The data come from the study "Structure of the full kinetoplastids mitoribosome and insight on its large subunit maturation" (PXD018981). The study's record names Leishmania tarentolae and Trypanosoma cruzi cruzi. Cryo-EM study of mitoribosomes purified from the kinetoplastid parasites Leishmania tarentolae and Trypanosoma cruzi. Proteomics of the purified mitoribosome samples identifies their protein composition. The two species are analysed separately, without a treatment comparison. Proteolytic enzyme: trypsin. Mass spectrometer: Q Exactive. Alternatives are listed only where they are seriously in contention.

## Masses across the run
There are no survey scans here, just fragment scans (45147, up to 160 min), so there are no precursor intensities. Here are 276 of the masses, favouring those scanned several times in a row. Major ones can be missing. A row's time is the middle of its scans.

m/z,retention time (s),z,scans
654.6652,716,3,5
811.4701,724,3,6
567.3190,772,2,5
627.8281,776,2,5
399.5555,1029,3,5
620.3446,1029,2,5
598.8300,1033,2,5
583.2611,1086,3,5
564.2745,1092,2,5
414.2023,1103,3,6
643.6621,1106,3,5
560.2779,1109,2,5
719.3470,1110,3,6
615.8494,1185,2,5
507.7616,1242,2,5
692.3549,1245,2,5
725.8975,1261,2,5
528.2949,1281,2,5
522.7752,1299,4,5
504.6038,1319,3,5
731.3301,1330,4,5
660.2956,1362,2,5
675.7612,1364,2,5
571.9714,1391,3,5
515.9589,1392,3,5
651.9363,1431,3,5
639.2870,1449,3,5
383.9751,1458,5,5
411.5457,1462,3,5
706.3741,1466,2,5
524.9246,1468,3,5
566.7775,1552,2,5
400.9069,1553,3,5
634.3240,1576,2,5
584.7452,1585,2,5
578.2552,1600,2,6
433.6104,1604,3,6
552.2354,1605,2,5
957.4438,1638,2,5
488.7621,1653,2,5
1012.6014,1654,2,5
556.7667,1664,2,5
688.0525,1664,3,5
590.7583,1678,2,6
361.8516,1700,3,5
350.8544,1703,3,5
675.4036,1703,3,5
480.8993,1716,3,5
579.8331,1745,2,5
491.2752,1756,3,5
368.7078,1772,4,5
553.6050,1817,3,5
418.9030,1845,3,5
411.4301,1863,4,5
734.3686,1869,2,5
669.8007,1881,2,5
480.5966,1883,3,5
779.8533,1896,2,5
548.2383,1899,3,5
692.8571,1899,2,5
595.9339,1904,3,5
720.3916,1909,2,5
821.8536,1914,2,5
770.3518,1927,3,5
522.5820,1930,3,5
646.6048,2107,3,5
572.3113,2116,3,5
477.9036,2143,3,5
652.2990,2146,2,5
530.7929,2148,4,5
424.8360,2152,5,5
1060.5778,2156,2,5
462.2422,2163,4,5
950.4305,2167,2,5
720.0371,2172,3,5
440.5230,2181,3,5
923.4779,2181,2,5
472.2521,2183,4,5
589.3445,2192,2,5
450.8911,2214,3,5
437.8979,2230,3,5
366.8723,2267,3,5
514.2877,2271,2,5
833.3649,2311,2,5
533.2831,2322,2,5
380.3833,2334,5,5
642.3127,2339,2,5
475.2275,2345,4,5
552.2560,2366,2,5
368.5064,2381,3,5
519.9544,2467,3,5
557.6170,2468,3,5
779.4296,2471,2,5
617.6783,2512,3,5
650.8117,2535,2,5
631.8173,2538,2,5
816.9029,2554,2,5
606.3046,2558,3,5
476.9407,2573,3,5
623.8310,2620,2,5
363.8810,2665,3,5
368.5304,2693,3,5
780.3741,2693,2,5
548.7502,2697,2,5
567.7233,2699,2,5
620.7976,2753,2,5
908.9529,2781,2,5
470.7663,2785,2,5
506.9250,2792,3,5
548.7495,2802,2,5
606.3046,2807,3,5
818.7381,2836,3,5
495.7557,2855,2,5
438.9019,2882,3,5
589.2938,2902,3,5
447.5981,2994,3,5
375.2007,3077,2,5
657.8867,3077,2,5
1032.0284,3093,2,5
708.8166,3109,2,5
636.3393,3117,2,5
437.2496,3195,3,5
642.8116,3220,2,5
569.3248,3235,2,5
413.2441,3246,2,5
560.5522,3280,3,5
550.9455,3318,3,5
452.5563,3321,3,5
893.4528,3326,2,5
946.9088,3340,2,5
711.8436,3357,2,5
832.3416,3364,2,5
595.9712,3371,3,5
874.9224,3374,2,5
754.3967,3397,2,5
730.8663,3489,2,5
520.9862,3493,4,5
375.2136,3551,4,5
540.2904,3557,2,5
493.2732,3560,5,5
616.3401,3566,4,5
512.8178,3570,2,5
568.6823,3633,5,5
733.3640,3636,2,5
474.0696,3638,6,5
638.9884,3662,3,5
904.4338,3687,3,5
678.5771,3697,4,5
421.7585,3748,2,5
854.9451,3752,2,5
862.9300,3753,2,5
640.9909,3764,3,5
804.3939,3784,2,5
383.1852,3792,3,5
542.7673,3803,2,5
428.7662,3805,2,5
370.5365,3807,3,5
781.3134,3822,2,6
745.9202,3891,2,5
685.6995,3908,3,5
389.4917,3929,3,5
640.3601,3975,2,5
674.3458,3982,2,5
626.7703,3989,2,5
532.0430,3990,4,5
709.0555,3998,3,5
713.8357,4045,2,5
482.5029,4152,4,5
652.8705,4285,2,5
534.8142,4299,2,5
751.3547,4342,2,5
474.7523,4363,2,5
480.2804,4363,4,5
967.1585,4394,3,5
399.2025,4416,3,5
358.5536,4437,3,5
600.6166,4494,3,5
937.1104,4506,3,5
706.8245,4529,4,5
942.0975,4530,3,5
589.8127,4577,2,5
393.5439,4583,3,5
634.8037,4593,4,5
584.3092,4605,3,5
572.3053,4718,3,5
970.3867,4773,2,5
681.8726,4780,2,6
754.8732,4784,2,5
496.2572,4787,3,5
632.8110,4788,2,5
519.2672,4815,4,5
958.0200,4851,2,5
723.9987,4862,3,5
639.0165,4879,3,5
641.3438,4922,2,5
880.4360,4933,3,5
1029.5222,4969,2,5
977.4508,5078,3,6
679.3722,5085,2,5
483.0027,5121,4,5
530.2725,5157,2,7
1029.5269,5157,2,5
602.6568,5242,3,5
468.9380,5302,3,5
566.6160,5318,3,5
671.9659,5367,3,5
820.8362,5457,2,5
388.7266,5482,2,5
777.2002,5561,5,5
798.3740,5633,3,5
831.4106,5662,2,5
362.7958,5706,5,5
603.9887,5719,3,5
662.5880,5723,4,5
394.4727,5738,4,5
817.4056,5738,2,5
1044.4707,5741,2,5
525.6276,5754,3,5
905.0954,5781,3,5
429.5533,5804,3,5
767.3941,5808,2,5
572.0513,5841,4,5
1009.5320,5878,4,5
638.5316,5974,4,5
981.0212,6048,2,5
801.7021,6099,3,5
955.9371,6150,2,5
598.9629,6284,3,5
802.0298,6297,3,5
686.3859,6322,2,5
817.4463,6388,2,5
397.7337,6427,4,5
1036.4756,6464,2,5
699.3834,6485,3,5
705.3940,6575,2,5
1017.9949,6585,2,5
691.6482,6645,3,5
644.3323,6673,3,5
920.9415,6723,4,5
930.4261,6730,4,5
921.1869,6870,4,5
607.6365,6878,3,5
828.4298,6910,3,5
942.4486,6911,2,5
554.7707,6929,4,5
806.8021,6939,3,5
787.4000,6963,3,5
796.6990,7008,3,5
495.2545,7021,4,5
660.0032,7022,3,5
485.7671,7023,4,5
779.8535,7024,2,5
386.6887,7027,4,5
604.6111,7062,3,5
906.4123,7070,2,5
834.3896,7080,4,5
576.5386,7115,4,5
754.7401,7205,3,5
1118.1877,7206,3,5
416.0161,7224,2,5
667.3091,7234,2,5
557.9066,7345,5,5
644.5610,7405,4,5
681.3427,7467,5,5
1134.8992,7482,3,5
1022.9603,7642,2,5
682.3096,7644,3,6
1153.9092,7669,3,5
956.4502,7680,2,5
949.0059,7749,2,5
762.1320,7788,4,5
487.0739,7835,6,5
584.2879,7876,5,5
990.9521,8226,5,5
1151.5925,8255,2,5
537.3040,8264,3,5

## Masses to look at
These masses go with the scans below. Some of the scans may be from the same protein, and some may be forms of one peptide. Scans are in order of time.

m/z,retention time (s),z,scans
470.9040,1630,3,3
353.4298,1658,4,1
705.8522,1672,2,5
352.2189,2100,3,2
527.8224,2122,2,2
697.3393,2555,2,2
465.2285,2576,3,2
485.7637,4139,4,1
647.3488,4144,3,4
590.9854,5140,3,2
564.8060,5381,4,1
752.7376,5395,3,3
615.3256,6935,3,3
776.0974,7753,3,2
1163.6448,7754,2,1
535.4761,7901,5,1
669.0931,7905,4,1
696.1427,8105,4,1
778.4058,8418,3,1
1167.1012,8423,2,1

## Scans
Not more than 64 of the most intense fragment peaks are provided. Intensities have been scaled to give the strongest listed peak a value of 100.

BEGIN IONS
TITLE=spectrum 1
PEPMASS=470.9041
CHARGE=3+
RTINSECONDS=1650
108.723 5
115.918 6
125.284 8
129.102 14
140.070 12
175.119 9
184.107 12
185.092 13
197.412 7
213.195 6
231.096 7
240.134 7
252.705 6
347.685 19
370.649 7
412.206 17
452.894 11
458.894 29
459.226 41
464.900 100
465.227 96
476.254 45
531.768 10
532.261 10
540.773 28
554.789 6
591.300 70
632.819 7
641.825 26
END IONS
Call: QTTEKEAERYR, probability 99%
Assignments: 175.119 = y1, 231.096 = internal TE, 347.685 = y5++, 412.206 = y6++, 464.900 = precursor-H2O+++, 465.227 = precursor-NH3+++, 476.254 = y7++, 531.768 = y8-H2O++, 532.261 = y8-NH3++, 540.773 = y8++, 591.300 = y9++, 632.819 = y10-H2O++, 641.825 = y10++

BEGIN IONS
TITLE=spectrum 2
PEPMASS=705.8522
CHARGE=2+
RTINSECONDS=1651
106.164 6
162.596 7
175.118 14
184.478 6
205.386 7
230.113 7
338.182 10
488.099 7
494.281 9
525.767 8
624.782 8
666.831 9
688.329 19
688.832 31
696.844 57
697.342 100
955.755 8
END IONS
Call: QTTEKEAERYR, probability 90%
Assignments: 175.118 = y1, 230.113 = b2, 338.182 = y2, 494.281 = y3, 696.844 = precursor-H2O++, 697.342 = precursor-NH3++

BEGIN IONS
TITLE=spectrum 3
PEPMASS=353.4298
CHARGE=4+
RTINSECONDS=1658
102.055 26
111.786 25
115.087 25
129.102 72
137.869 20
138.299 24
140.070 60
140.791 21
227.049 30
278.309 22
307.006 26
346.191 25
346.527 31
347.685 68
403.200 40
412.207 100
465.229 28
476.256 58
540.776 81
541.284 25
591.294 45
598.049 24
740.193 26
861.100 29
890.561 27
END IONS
Same neutral mass as scan 1, in a different charge state and at about the same time. Recurring here: scan 1's y5++, y6++, y7++, y8++ and y9++.
Call: QTTEKEAERYR, probability 99%
Assignments: 102.055 = Imm-E, 347.685 = y5++, 403.200 = y6-H2O++, 412.207 = y6++, 476.256 = y7++, 540.776 = y8++, 591.294 = y9++

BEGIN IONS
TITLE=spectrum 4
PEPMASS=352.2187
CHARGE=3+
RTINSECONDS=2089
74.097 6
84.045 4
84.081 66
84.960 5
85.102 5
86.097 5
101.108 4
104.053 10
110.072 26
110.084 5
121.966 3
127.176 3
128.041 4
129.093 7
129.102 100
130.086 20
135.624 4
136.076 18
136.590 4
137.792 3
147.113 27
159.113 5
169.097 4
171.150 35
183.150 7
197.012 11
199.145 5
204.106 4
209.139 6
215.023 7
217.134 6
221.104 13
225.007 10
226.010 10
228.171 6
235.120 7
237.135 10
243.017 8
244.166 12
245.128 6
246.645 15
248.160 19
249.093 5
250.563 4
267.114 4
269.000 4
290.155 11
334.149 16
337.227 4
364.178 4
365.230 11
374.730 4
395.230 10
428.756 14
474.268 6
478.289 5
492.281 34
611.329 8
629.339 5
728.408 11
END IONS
Call: VVKVHPFTK, probability 99%
Assignments: 84.081 = Imm-K-NH3, 101.108 = Imm-K, 110.072 = Imm-H, 129.102 = y1-H2O, 130.086 = y1-NH3, 147.113 = y1, 171.150 = a2, 199.145 = b2, 246.645 = y4++, 248.160 = y2, 365.230 = internal KVH, 395.230 = y3, 428.756 = y7++, 474.268 = y4-H2O, 478.289 = y8++, 492.281 = y4, 611.329 = y5-H2O, 629.339 = y5, 728.408 = y6

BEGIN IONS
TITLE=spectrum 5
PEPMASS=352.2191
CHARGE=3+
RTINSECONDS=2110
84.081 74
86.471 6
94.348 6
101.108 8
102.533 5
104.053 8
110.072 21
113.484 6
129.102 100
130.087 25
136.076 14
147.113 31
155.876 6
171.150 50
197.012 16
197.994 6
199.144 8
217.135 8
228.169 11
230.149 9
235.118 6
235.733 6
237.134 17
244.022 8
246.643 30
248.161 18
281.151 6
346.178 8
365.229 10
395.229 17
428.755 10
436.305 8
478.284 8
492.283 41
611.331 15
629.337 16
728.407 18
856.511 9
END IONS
Same precursor as scan 4 and at about the same time. The peaks in common include scan 4's y2, y3, y4, y4++, y5, y6, y7++ and y8++.
Call: VVKVHPFTK, probability 99%
Assignments: 84.081 = Imm-K-NH3, 101.108 = Imm-K, 110.072 = Imm-H, 129.102 = y1-H2O, 130.087 = y1-NH3, 147.113 = y1, 171.150 = a2, 199.144 = b2, 228.169 = internal VK, 230.149 = y2-H2O, 235.118 = internal HP, 237.134 = internal VH, 246.643 = y4++, 248.161 = y2, 346.178 = internal PFT, 365.229 = internal KVH, 395.229 = y3, 428.755 = y7++, 478.284 = y8++, 492.283 = y4, 611.331 = y5-H2O, 629.337 = y5, 728.407 = y6, 856.511 = y7

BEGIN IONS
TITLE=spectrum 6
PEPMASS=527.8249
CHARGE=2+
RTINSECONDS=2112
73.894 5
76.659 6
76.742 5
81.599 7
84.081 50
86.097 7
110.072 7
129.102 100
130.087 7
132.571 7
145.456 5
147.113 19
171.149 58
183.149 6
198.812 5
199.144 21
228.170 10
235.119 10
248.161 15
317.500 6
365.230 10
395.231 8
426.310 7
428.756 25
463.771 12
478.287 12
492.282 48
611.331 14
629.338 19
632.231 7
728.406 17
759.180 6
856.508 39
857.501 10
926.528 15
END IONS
The same neutral mass as scan 5, in a different charge state and at about the same time. Recurring here: scan 5's y2, y3, y4, y5, y6, y7, y7++ and y8++.
Call: VVKVHPFTK, probability 99%
Assignments: 84.081 = Imm-K-NH3, 110.072 = Imm-H, 129.102 = y1-H2O, 130.087 = y1-NH3, 147.113 = y1, 171.149 = a2, 199.144 = b2, 228.170 = internal VK, 235.119 = internal HP, 248.161 = y2, 365.230 = internal KVH, 395.231 = y3, 426.310 = b4, 428.756 = y7++, 478.287 = y8++, 492.282 = y4, 611.331 = y5-H2O, 629.338 = y5, 728.406 = y6, 856.508 = y7

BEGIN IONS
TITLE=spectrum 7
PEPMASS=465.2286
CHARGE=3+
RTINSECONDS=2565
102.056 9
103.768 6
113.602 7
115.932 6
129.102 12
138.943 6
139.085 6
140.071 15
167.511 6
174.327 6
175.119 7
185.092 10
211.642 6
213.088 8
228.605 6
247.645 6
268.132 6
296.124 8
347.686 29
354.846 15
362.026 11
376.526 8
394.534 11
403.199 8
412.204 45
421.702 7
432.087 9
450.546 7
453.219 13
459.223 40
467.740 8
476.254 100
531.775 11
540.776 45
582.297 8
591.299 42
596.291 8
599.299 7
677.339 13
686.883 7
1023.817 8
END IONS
Relative to scan 3, the neutral mass is about 17.03 Da lighter. Recurring here: that scan's y5++, y6++, y7++, y8++ and y9++.
Call: (pyro)-QTTEKEAERYR, probability 99%
Assignments: 102.056 = Imm-E, 175.119 = y1, 185.092 = a2, 213.088 = b2, 247.645 = y3++, 296.124 = b3-H2O, 347.686 = y5++, 394.534 = y9+++, 403.199 = y6-H2O++, 412.204 = y6++, 459.223 = precursor-H2O+++, 467.740 = y7-NH3++, 476.254 = y7++, 531.775 = y8-H2O++, 540.776 = y8++, 582.297 = y9-H2O++, 591.299 = y9++, 677.339 = y5-NH3

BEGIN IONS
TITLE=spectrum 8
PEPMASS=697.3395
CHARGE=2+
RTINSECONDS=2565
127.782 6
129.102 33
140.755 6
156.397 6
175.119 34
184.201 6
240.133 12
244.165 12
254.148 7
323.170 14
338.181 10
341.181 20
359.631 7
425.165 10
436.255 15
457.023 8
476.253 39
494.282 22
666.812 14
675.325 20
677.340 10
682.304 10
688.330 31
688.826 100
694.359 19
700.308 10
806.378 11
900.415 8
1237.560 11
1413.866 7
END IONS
Relative to scan 2, this peptide measures about 17.03 Da lighter. Shared peaks include that scan's y1, y2 and y3.
Call: (pyro)-QTTEKEAERYR, probability 99%
Assignments: 175.119 = y1, 338.181 = y2, 425.165 = b4-H2O, 476.253 = y7++, 494.282 = y3, 677.340 = y5-NH3, 682.304 = b6-H2O, 688.330 = precursor-H2O++, 688.826 = precursor-NH3++, 694.359 = y5, 700.308 = b6, 806.378 = y6-NH3

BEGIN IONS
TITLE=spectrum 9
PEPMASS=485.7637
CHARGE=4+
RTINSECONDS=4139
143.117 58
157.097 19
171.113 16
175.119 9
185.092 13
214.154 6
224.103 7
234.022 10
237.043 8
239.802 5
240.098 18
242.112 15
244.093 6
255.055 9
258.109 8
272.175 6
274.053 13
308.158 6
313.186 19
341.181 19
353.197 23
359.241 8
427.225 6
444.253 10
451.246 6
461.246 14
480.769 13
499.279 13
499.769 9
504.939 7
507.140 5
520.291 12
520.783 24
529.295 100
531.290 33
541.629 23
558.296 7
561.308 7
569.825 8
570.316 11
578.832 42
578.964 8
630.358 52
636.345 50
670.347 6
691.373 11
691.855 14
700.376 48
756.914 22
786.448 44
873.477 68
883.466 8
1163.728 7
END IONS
Call: GLEQLQDVPTSTSRRPR, probability 99%
Assignments: 143.117 = a2, 171.113 = b2, 175.119 = y1, 240.098 = internal EQ-H2O, 244.093 = internal QD, 258.109 = internal EQ, 272.175 = y2, 353.197 = y9+++, 480.769 = y8++, 504.939 = y13+++, 520.291 = y9-H2O++, 520.783 = y9-NH3++, 529.295 = y9++, 569.825 = y10-H2O++, 570.316 = y10-NH3++, 578.832 = y10++, 636.345 = y11++, 691.373 = y12-H2O++, 691.855 = y12-NH3++, 700.376 = y12++, 756.914 = y13++

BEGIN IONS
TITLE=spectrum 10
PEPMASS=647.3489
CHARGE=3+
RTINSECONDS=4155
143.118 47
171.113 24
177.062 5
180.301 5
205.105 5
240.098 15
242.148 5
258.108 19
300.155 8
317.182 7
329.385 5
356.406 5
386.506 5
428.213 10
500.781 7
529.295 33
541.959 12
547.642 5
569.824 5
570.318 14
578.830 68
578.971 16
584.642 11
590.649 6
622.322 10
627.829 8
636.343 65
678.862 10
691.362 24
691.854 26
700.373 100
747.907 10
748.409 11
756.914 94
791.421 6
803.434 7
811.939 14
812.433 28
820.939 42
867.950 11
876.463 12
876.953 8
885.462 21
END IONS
Same neutral mass as scan 9, in a different charge state and at about the same time. Recurring here: that scan's b2, y9++, y10++, y11++, y12++ and y13++.
Call: GLEQLQDVPTSTSRRPR, probability 90%
Assignments: 143.118 = a2, 171.113 = b2, 240.098 = internal EQ-H2O, 242.148 = internal QL, 258.108 = internal EQ, 300.155 = b3, 428.213 = b4, 529.295 = y9++, 569.824 = y10-H2O++, 570.318 = y10-NH3++, 578.830 = y10++, 590.649 = y15+++, 627.829 = y11-NH3++, 636.343 = y11++, 691.362 = y12-H2O++, 691.854 = y12-NH3++, 700.373 = y12++, 747.907 = y13-H2O++, 748.409 = y13-H2O++ M+1, 756.914 = y13++, 811.939 = y14-H2O++, 812.433 = y14-NH3++, 820.939 = y14++, 876.463 = y15-H2O++, 876.953 = y15-NH3++, 885.462 = y15++

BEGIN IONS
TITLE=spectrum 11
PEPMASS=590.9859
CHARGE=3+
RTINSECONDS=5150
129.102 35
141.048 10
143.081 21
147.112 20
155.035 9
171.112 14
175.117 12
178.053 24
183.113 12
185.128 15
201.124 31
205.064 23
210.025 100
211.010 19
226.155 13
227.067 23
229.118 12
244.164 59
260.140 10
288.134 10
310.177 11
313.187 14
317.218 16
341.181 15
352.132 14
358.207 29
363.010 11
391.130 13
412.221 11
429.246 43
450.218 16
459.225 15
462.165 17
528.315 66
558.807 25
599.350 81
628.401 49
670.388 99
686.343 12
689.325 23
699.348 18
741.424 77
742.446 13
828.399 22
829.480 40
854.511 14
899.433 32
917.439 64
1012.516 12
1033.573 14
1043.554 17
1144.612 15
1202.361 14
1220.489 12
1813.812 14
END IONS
Call: EVVKTC(cam)EALAAAVANPK, probability 99%
Assignments: 129.102 = y1-H2O, 143.081 = internal AA, 147.112 = y1, 171.112 = internal AV, 185.128 = internal AL, 201.124 = a2, 226.155 = y2-H2O, 229.118 = b2, 244.164 = y2, 310.177 = b3-H2O, 313.187 = internal AAAV, 341.181 = y3-NH3, 358.207 = y3, 391.130 = internal TC(cam)E, 412.221 = y4-NH3, 429.246 = y4, 450.218 = b8-H2O++, 459.225 = b8++, 462.165 = internal TC(cam)EA, 528.315 = y5, 599.350 = y6, 670.388 = y7, 699.348 = b6-H2O, 741.424 = y8, 828.399 = b7-H2O, 854.511 = y9, 899.433 = b8-H2O, 917.439 = b8, 1012.516 = b9-H2O
Probable second peptide in the scan: M(ox)GFSNPTLGIK [z=2] - 205.064 = b2, 317.218 = y3, 352.132 = b3, 628.401 = y6, 742.446 = y7, 829.480 = y8, 1033.573 = y10

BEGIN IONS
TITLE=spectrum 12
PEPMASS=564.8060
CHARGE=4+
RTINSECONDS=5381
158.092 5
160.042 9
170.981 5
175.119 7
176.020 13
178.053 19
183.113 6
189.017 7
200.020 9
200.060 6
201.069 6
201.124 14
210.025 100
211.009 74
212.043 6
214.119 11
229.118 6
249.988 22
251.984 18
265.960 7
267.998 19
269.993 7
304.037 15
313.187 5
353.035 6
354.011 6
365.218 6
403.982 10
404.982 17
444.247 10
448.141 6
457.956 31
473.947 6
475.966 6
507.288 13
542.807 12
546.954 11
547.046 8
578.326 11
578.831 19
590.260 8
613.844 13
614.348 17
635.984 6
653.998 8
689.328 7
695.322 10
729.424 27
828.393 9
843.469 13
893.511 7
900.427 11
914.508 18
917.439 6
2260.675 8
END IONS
Against scan 11, the neutral mass is about 485.26 Da heavier. Recurring here: scan 11's b2 and b8. Moved by the same mass: scan 11's y2 to 729.424 (y6 here), y3 to 843.469 (y7 here), y4 to 914.508 (y8 here).
Call: EVVKTC(cam)EALAAAVANPKEVTR, probability 99%
Assignments: 158.092 = y1-NH3, 175.119 = y1, 201.124 = a2, 214.119 = internal AAA, 229.118 = b2, 313.187 = internal AAAV, 365.218 = y6++, 507.288 = y9++, 542.807 = y10++, 578.326 = y11++, 613.844 = y12++, 614.348 = y12++ M+1, 729.424 = y6, 828.393 = b7-H2O, 843.469 = y7, 900.427 = b8-NH3, 914.508 = y8, 917.439 = b8

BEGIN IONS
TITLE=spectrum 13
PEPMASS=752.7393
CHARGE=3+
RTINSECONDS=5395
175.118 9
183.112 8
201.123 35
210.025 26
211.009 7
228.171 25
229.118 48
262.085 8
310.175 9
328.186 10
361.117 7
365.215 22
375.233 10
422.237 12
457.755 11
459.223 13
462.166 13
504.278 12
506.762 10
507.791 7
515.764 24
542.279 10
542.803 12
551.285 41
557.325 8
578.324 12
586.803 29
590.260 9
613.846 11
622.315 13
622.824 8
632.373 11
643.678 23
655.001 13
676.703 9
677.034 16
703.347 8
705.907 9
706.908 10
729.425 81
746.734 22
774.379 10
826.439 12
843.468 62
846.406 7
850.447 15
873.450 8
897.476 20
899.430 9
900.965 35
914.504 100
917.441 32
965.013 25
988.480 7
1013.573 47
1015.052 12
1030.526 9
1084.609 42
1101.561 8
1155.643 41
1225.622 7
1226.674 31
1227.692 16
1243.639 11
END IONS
Same neutral mass as scan 12, at another charge and at about the same time. Recurring here: that scan's y1, y6, y6++, y7, y8, y10++, y11++ and y12++.
Call: EVVKTC(cam)EALAAAVANPKEVTR, probability 99%
Assignments: 175.118 = y1, 201.123 = a2, 228.171 = internal VK, 229.118 = b2, 262.085 = internal TC(cam), 310.175 = b3-H2O, 328.186 = b3, 361.117 = internal C(cam)EA, 365.215 = y6++, 375.233 = y3, 422.237 = y7++, 457.755 = y8++, 459.223 = b8++, 462.166 = internal TC(cam)EA, 504.278 = y4, 506.762 = b9-H2O++, 515.764 = b9++, 542.279 = b10-H2O++, 542.803 = y10++, 551.285 = b10++, 557.325 = b5, 578.324 = y11++, 586.803 = b11++, 613.846 = y12++, 622.315 = b12++, 632.373 = y5, 643.678 = y18+++, 676.703 = y19+++, 677.034 = y19+++ M+1, 705.907 = y14++, 729.425 = y6, 746.734 = precursor-H2O+++, 826.439 = y7-NH3, 843.468 = y7, 846.406 = b7, 850.447 = y16++, 897.476 = y8-NH3, 899.430 = b8-H2O, 900.965 = y17++, 914.504 = y8, 917.441 = b8, 965.013 = y18++, 1013.573 = y9, 1030.526 = b9, 1084.609 = y10, 1101.561 = b10, 1155.643 = y11, 1225.622 = b12-H2O, 1226.674 = y12, 1243.639 = b12

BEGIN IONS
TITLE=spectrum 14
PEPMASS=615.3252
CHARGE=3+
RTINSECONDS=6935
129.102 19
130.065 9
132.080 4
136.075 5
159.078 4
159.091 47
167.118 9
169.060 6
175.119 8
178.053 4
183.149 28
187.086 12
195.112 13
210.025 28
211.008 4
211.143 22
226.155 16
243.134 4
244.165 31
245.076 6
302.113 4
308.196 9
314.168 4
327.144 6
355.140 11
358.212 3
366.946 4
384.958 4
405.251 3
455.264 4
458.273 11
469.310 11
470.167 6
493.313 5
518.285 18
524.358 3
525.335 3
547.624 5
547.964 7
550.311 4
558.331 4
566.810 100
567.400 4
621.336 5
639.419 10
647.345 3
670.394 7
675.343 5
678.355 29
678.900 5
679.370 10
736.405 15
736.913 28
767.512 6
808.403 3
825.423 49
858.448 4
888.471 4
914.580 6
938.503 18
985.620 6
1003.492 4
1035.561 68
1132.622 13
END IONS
Call: EGWDELEAFKGLPKPK, probability 99%
Assignments: 129.102 = y1-H2O, 159.078 = a2, 159.091 = Imm-W, 169.060 = b2-H2O, 226.155 = y2-H2O, 244.165 = y2, 314.168 = internal LEA, 355.140 = b3-H2O, 469.310 = y4, 470.167 = b4-H2O, 493.313 = y9++, 639.419 = y6, 678.900 = y12++, 736.405 = y13++, 767.512 = y7, 914.580 = y8, 985.620 = y9

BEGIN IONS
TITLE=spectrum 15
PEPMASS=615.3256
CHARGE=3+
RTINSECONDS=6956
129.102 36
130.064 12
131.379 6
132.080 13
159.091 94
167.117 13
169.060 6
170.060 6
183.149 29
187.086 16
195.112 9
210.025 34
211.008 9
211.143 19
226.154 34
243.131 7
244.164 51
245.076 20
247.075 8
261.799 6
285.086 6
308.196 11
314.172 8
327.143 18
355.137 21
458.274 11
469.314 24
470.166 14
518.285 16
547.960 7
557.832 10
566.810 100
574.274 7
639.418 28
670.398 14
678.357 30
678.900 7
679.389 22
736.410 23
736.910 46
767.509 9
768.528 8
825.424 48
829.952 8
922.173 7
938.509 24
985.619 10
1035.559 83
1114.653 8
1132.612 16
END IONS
Same precursor as scan 14 and at about the same time. The peaks in common include scan 14's y2, y4, y6, y7, y9, y12++ and y13++.
Call: EGWDELEAFKGLPKPK, probability 99%
Assignments: 129.102 = y1-H2O, 159.091 = Imm-W, 169.060 = b2-H2O, 226.154 = y2-H2O, 244.164 = y2, 314.172 = internal LEA, 355.137 = b3-H2O, 469.314 = y4, 470.166 = b4-H2O, 557.832 = y10++, 639.418 = y6, 678.900 = y12++, 736.410 = y13++, 767.509 = y7, 985.619 = y9, 1114.653 = y10

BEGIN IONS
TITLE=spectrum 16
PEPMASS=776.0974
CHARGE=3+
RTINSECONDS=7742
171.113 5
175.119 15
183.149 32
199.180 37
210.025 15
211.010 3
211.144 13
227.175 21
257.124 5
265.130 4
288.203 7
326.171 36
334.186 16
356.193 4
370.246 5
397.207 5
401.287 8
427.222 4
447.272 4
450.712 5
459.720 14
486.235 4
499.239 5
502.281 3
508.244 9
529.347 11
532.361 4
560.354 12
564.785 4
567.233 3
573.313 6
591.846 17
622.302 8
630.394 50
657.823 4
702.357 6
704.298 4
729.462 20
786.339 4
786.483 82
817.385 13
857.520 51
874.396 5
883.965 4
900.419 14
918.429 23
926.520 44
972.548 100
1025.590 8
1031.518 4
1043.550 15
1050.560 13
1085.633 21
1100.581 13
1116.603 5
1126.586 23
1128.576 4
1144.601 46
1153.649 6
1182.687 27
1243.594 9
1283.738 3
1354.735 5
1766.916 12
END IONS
Call: ILPVHPAAEDTPIDAGVTQLLR, probability 99%
Assignments: 175.119 = y1, 183.149 = internal LP-CO, 199.180 = a2, 211.144 = internal LP, 227.175 = b2, 288.203 = y2, 326.171 = internal PID, 334.186 = internal PVH, 397.207 = internal PIDA, 401.287 = y3, 427.222 = internal DTPI, 447.272 = internal LPVH, 502.281 = internal PVHPA, 529.347 = y4, 532.361 = a5, 560.354 = b5, 573.313 = internal PVHPAA, 591.846 = y11++, 630.394 = y5, 729.462 = y6, 786.483 = y7, 857.520 = y8, 883.965 = y17++, 972.548 = y9, 1043.550 = b10, 1050.560 = y20++, 1085.633 = y10, 1116.603 = a11, 1126.586 = b11-H2O, 1144.601 = b11, 1182.687 = y11, 1283.738 = y12, 1354.735 = b13, 1766.916 = y17

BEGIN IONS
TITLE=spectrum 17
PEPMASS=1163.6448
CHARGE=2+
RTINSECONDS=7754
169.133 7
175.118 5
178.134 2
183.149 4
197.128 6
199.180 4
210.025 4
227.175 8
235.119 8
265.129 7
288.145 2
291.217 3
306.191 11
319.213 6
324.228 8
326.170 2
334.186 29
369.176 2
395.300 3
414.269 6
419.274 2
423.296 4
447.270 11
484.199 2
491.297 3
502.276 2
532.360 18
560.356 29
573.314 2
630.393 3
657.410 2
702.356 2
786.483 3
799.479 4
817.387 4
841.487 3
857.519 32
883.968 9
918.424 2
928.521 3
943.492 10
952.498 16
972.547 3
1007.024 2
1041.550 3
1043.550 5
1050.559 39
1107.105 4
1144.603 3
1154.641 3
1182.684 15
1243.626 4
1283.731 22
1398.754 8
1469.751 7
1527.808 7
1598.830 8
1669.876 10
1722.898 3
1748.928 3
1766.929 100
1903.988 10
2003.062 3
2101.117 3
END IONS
Same neutral mass as scan 16, in a different charge state and at about the same time. Shared peaks include scan 16's y7, y8, y9, y11, y12, y17, y17++ and y20++.
Call: ILPVHPAAEDTPIDAGVTQLLR, probability 99%
Assignments: 169.133 = internal PV-CO, 175.118 = y1, 197.128 = internal PV, 199.180 = a2, 227.175 = b2, 235.119 = internal HP, 324.228 = b3, 326.170 = internal PID, 334.186 = internal PVH, 369.176 = internal PAAE, 395.300 = a4, 423.296 = b4, 447.270 = internal LPVH, 502.276 = internal PVHPA, 532.360 = a5, 560.356 = b5, 573.314 = internal PVHPAA, 630.393 = y5, 657.410 = b6, 786.483 = y7, 799.479 = b8, 857.519 = y8, 883.968 = y17++, 928.521 = b9, 943.492 = y18-H2O++, 952.498 = y18++, 972.547 = y9, 1041.550 = y20-H2O++, 1043.550 = b10, 1050.559 = y20++, 1107.105 = y21++, 1144.603 = b11, 1154.641 = precursor-H2O++, 1182.684 = y11, 1283.731 = y12, 1398.754 = y13, 1469.751 = b14, 1527.808 = y14, 1598.830 = y15, 1669.876 = y16, 1748.928 = y17-H2O, 1766.929 = y17, 1903.988 = y18, 2003.062 = y19

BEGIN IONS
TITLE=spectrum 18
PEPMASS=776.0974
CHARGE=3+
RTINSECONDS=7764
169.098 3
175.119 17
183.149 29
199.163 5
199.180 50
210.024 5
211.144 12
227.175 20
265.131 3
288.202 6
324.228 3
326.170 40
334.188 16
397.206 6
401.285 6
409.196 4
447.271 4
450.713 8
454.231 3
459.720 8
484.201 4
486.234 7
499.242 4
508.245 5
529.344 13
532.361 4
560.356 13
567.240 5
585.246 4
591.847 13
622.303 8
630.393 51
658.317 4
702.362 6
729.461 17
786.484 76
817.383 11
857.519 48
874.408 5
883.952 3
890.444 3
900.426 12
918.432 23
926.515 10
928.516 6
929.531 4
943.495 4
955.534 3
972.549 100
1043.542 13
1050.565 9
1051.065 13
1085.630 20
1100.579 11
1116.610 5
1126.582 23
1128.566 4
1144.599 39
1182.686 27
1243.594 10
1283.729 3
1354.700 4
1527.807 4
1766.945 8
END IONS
Same precursor as scan 16 and at about the same time. Shared peaks include scan 16's y8, y9, y10, y11, y11++, y12, y17 and y20++.
Call: ILPVHPAAEDTPIDAGVTQLLR, probability 99%
Assignments: 169.098 = internal PA, 175.119 = y1, 183.149 = internal LP-CO, 199.180 = a2, 211.144 = internal LP, 227.175 = b2, 288.202 = y2, 324.228 = b3, 326.170 = internal PID, 334.188 = internal PVH, 397.206 = internal PIDA, 401.285 = y3, 447.271 = internal LPVH, 454.231 = internal PIDAG, 484.201 = internal PAAED, 529.344 = y4, 532.361 = a5, 560.356 = b5, 591.847 = y11++, 630.393 = y5, 729.461 = y6, 786.484 = y7, 857.519 = y8, 928.516 = b9, 943.495 = y18-H2O++, 955.534 = y9-NH3, 972.549 = y9, 1043.542 = b10, 1050.565 = y20++, 1051.065 = y20++ M+1, 1085.630 = y10, 1116.610 = a11, 1126.582 = b11-H2O, 1144.599 = b11, 1182.686 = y11, 1283.729 = y12, 1527.807 = y14, 1766.945 = y17

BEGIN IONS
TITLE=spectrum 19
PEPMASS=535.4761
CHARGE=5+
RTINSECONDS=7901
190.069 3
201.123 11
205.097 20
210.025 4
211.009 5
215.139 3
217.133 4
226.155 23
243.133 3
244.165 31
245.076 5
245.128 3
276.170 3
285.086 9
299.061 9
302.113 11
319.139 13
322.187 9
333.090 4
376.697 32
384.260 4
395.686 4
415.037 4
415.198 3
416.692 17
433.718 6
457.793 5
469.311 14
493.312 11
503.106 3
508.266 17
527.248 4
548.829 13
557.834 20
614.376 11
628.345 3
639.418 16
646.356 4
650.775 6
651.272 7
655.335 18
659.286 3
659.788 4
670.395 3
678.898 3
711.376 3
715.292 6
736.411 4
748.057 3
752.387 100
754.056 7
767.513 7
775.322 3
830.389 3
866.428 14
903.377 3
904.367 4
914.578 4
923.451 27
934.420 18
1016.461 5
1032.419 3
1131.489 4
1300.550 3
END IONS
Relative to scan 15, this peptide measures about 829.39 Da heavier. Recurring here: that scan's y2, y4, y6, y7, y10++, y12++ and y13++.
Call: WDLQMREGWDELEAFKGLPKPK, probability 99%
Assignments: 226.155 = y2-H2O, 244.165 = y2, 302.113 = b2, 384.260 = y7++, 415.198 = b3, 457.793 = y8++, 469.311 = y4, 493.312 = y9++, 548.829 = y10-H2O++, 557.834 = y10++, 614.376 = y11++, 639.418 = y6, 650.775 = b10-NH3++, 651.272 = b10-NH3++ M+1, 659.286 = b10++, 659.788 = b10++ M+1, 678.898 = y12++, 715.292 = b11-NH3++, 736.411 = y13++, 767.513 = y7, 830.389 = b6, 914.578 = y8, 1016.461 = b8, 1300.550 = b10-NH3
Probable second peptide in the scan: FGNPFWFR [z=2] - 205.097 = b2, 319.139 = b3, 322.187 = y2, 508.266 = y3, 655.335 = y4, 752.387 = y5, 866.428 = y6, 923.451 = y7

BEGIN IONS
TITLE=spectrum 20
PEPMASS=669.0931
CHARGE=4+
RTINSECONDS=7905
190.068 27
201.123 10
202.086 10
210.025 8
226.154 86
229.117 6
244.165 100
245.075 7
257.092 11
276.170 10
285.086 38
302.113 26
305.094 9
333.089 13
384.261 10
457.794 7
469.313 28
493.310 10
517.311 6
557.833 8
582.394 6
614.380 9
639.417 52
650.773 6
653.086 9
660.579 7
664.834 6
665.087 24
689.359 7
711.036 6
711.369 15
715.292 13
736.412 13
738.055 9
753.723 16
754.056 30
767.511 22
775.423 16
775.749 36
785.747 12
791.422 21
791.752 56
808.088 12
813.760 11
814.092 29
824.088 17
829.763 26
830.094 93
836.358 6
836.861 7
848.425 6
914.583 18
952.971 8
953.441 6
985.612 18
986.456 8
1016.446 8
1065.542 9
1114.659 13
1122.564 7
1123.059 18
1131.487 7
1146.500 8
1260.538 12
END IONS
The same neutral mass as scan 19, at another charge and at about the same time. Recurring here: that scan's y7, y7++, y8, y8++, y9++, y10++, y11++ and y13++.
Call: WDLQMREGWDELEAFKGLPKPK, probability 99%
Assignments: 226.154 = y2-H2O, 244.165 = y2, 302.113 = b2, 384.261 = y7++, 457.794 = y8++, 469.313 = y4, 493.310 = y9++, 557.833 = y10++, 582.394 = y5, 614.380 = y11++, 639.417 = y6, 650.773 = b10-NH3++, 664.834 = precursor-NH3++++, 711.036 = y18+++, 715.292 = b11-NH3++, 736.412 = y13++, 753.723 = y19+++, 754.056 = y19+++ M+1, 767.511 = y7, 791.422 = y20+++, 791.752 = y20+++ M+1, 829.763 = y21+++, 836.358 = b13-NH3++, 836.861 = b13-NH3++ M+1, 914.583 = y8, 985.612 = y9, 1016.446 = b8, 1114.659 = y10

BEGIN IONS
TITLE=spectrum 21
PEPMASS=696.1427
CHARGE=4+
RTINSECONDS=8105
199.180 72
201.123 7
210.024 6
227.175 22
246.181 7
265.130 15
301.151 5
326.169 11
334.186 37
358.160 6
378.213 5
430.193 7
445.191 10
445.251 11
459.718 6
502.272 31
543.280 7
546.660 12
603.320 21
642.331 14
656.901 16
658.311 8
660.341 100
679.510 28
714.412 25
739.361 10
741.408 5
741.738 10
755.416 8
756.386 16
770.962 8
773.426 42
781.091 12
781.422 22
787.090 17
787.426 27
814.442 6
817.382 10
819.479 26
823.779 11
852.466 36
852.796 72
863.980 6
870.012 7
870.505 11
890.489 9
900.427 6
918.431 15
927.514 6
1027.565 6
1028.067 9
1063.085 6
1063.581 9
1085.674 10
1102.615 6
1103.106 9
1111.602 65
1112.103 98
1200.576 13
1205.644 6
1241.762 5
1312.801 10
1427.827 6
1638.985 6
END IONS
Compared with scan 17, this peptide measures about 455.27 Da heavier. The peaks in common include that scan's b2. Moved by the same mass, divided by the ion's charge: scan 17's y5 to 1085.674 (y9 here), y7 to 1241.762 (y11 here), y8 to 1312.801 (y12 here), y9 to 1427.827 (y13 here), y17++ to 1111.602 (y21++ here).
Call: ILPVHPAAEDTPIDAGVTQLLREVVK, probability 99%
Assignments: 199.180 = a2, 227.175 = b2, 246.181 = y2, 326.169 = internal PID, 334.186 = internal PVH, 546.660 = y15+++, 656.901 = y12++, 714.412 = y13++, 741.408 = y21+++, 741.738 = y21+++ M+1, 770.962 = y14++, 787.090 = y22+++, 787.426 = y22+++ M+1, 819.479 = y15++, 852.466 = y24+++, 852.796 = y24+++ M+1, 870.012 = y16++, 870.505 = y16++ M+1, 927.514 = y17++, 1027.565 = y19++, 1028.067 = y19++ M+1, 1063.085 = y20++, 1063.581 = y20++ M+1, 1085.674 = y9, 1102.615 = y21-H2O++, 1103.106 = y21-NH3++, 1111.602 = y21++, 1112.103 = y21++ M+1, 1241.762 = y11, 1312.801 = y12, 1427.827 = y13

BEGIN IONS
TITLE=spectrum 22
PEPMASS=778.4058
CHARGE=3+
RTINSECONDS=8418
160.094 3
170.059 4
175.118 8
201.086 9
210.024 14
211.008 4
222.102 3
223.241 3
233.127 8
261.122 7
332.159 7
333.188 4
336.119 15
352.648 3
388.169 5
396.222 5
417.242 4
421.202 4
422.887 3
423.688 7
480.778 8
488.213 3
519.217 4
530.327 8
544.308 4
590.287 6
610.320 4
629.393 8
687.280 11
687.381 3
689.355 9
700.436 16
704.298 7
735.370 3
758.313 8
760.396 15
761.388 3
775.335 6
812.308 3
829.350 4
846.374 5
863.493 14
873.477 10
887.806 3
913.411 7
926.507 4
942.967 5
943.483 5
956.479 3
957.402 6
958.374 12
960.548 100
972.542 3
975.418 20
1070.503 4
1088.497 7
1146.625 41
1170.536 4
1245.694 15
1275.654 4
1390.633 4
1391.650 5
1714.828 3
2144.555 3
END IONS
Call: QQFGNEAAEIVWPYAVLLER, probability 99%
Assignments: 175.118 = y1, 201.086 = internal EA, 233.127 = internal PY-CO, 261.122 = internal PY, 332.159 = internal PYA, 417.242 = y3, 480.778 = y8++, 530.327 = y4, 544.308 = internal PYAVL, 629.393 = y5, 700.436 = y6, 704.298 = b6, 758.313 = b7-NH3, 775.335 = b7, 829.350 = b8-NH3, 846.374 = b8, 863.493 = y7, 957.402 = b9-H2O, 960.548 = y8, 975.418 = b9, 1088.497 = b10, 1146.625 = y9, 1170.536 = b11-NH3, 1245.694 = y10

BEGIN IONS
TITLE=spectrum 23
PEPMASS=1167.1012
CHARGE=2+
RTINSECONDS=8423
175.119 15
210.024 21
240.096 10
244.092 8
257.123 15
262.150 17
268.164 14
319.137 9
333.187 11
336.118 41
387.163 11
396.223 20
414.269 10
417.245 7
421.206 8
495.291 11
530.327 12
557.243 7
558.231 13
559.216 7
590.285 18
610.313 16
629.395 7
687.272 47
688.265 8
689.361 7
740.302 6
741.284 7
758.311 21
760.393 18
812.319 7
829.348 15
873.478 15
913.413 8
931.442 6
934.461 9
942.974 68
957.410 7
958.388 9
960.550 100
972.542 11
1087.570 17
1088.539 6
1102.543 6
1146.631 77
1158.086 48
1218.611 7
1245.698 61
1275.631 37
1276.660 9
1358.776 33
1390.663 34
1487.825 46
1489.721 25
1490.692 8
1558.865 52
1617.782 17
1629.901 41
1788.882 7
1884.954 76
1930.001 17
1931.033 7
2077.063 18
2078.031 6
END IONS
The same neutral mass as scan 22, at another charge and at about the same time. The peaks in common include that scan's y1, y3, y4, y5, y8, y9 and y10.
Call: QQFGNEAAEIVWPYAVLLER, probability 99%
Assignments: 175.119 = y1, 240.096 = b2-NH3, 244.092 = internal NE, 257.123 = b2, 319.137 = internal FGN, 387.163 = b3-NH3, 417.245 = y3, 530.327 = y4, 557.243 = b5-H2O, 558.231 = b5-NH3, 629.395 = y5, 687.272 = b6-NH3, 758.311 = b7-NH3, 829.348 = b8-NH3, 957.410 = b9-H2O, 958.388 = b9-NH3, 960.550 = y8, 1146.631 = y9, 1158.086 = precursor-H2O++, 1245.698 = y10, 1358.776 = y11, 1487.825 = y12, 1558.865 = y13, 1629.901 = y14, 1930.001 = y17, 2077.063 = y18

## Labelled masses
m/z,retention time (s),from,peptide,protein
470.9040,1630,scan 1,QTTEKEAERYR,Uncharacterized protein (A0A2V2WDT7)
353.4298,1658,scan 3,QTTEKEAERYR,Uncharacterized protein (A0A2V2WDT7)
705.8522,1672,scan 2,QTTEKEAERYR,Uncharacterized protein (A0A2V2WDT7)
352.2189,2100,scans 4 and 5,VVKVHPFTK,Uncharacterized protein (A0A2V2WDT7)
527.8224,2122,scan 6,VVKVHPFTK,Uncharacterized protein (A0A2V2WDT7)
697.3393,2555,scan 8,(pyro)-QTTEKEAERYR,Uncharacterized protein (A0A2V2WDT7)
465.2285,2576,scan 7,(pyro)-QTTEKEAERYR,Uncharacterized protein (A0A2V2WDT7)
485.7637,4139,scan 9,GLEQLQDVPTSTSRRPR,Uncharacterized protein (A0A2V2WDT7)
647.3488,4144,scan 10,GLEQLQDVPTSTSRRPR,Uncharacterized protein (A0A2V2WDT7)
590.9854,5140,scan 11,EVVKTC(cam)EALAAAVANPK,Uncharacterized protein (A0A2V2WDT7)
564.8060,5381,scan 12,EVVKTC(cam)EALAAAVANPKEVTR,Uncharacterized protein (A0A2V2WDT7)
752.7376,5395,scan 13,EVVKTC(cam)EALAAAVANPKEVTR,Uncharacterized protein (A0A2V2WDT7)
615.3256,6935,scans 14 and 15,EGWDELEAFKGLPKPK,Uncharacterized protein (A0A2V2WDT7)
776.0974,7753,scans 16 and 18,ILPVHPAAEDTPIDAGVTQLLR,Uncharacterized protein (A0A2V2WDT7)
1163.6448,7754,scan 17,ILPVHPAAEDTPIDAGVTQLLR,Uncharacterized protein (A0A2V2WDT7)
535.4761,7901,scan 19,WDLQMREGWDELEAFKGLPKPK,Uncharacterized protein (A0A2V2WDT7)
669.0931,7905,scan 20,WDLQMREGWDELEAFKGLPKPK,Uncharacterized protein (A0A2V2WDT7)
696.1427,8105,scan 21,ILPVHPAAEDTPIDAGVTQLLREVVK,Uncharacterized protein (A0A2V2WDT7)
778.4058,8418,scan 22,QQFGNEAAEIVWPYAVLLER,Uncharacterized protein (A0A2V2WDT7)
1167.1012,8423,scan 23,QQFGNEAAEIVWPYAVLLER,Uncharacterized protein (A0A2V2WDT7)

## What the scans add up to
- Scans 1, 2, 3, 4, 5, 6, 7, 8, 9, 10, 11, 12, 13, 14, 15, 16, 17, 18, 19, 20, 21, 22 and 23: 10 peptides of Uncharacterized protein (C3747_110g63, A0A2V2WDT7, Trypanosoma cruzi). These scans cover residues 28-44, 54-64, 69-119 and 186-228 of its 341 residues.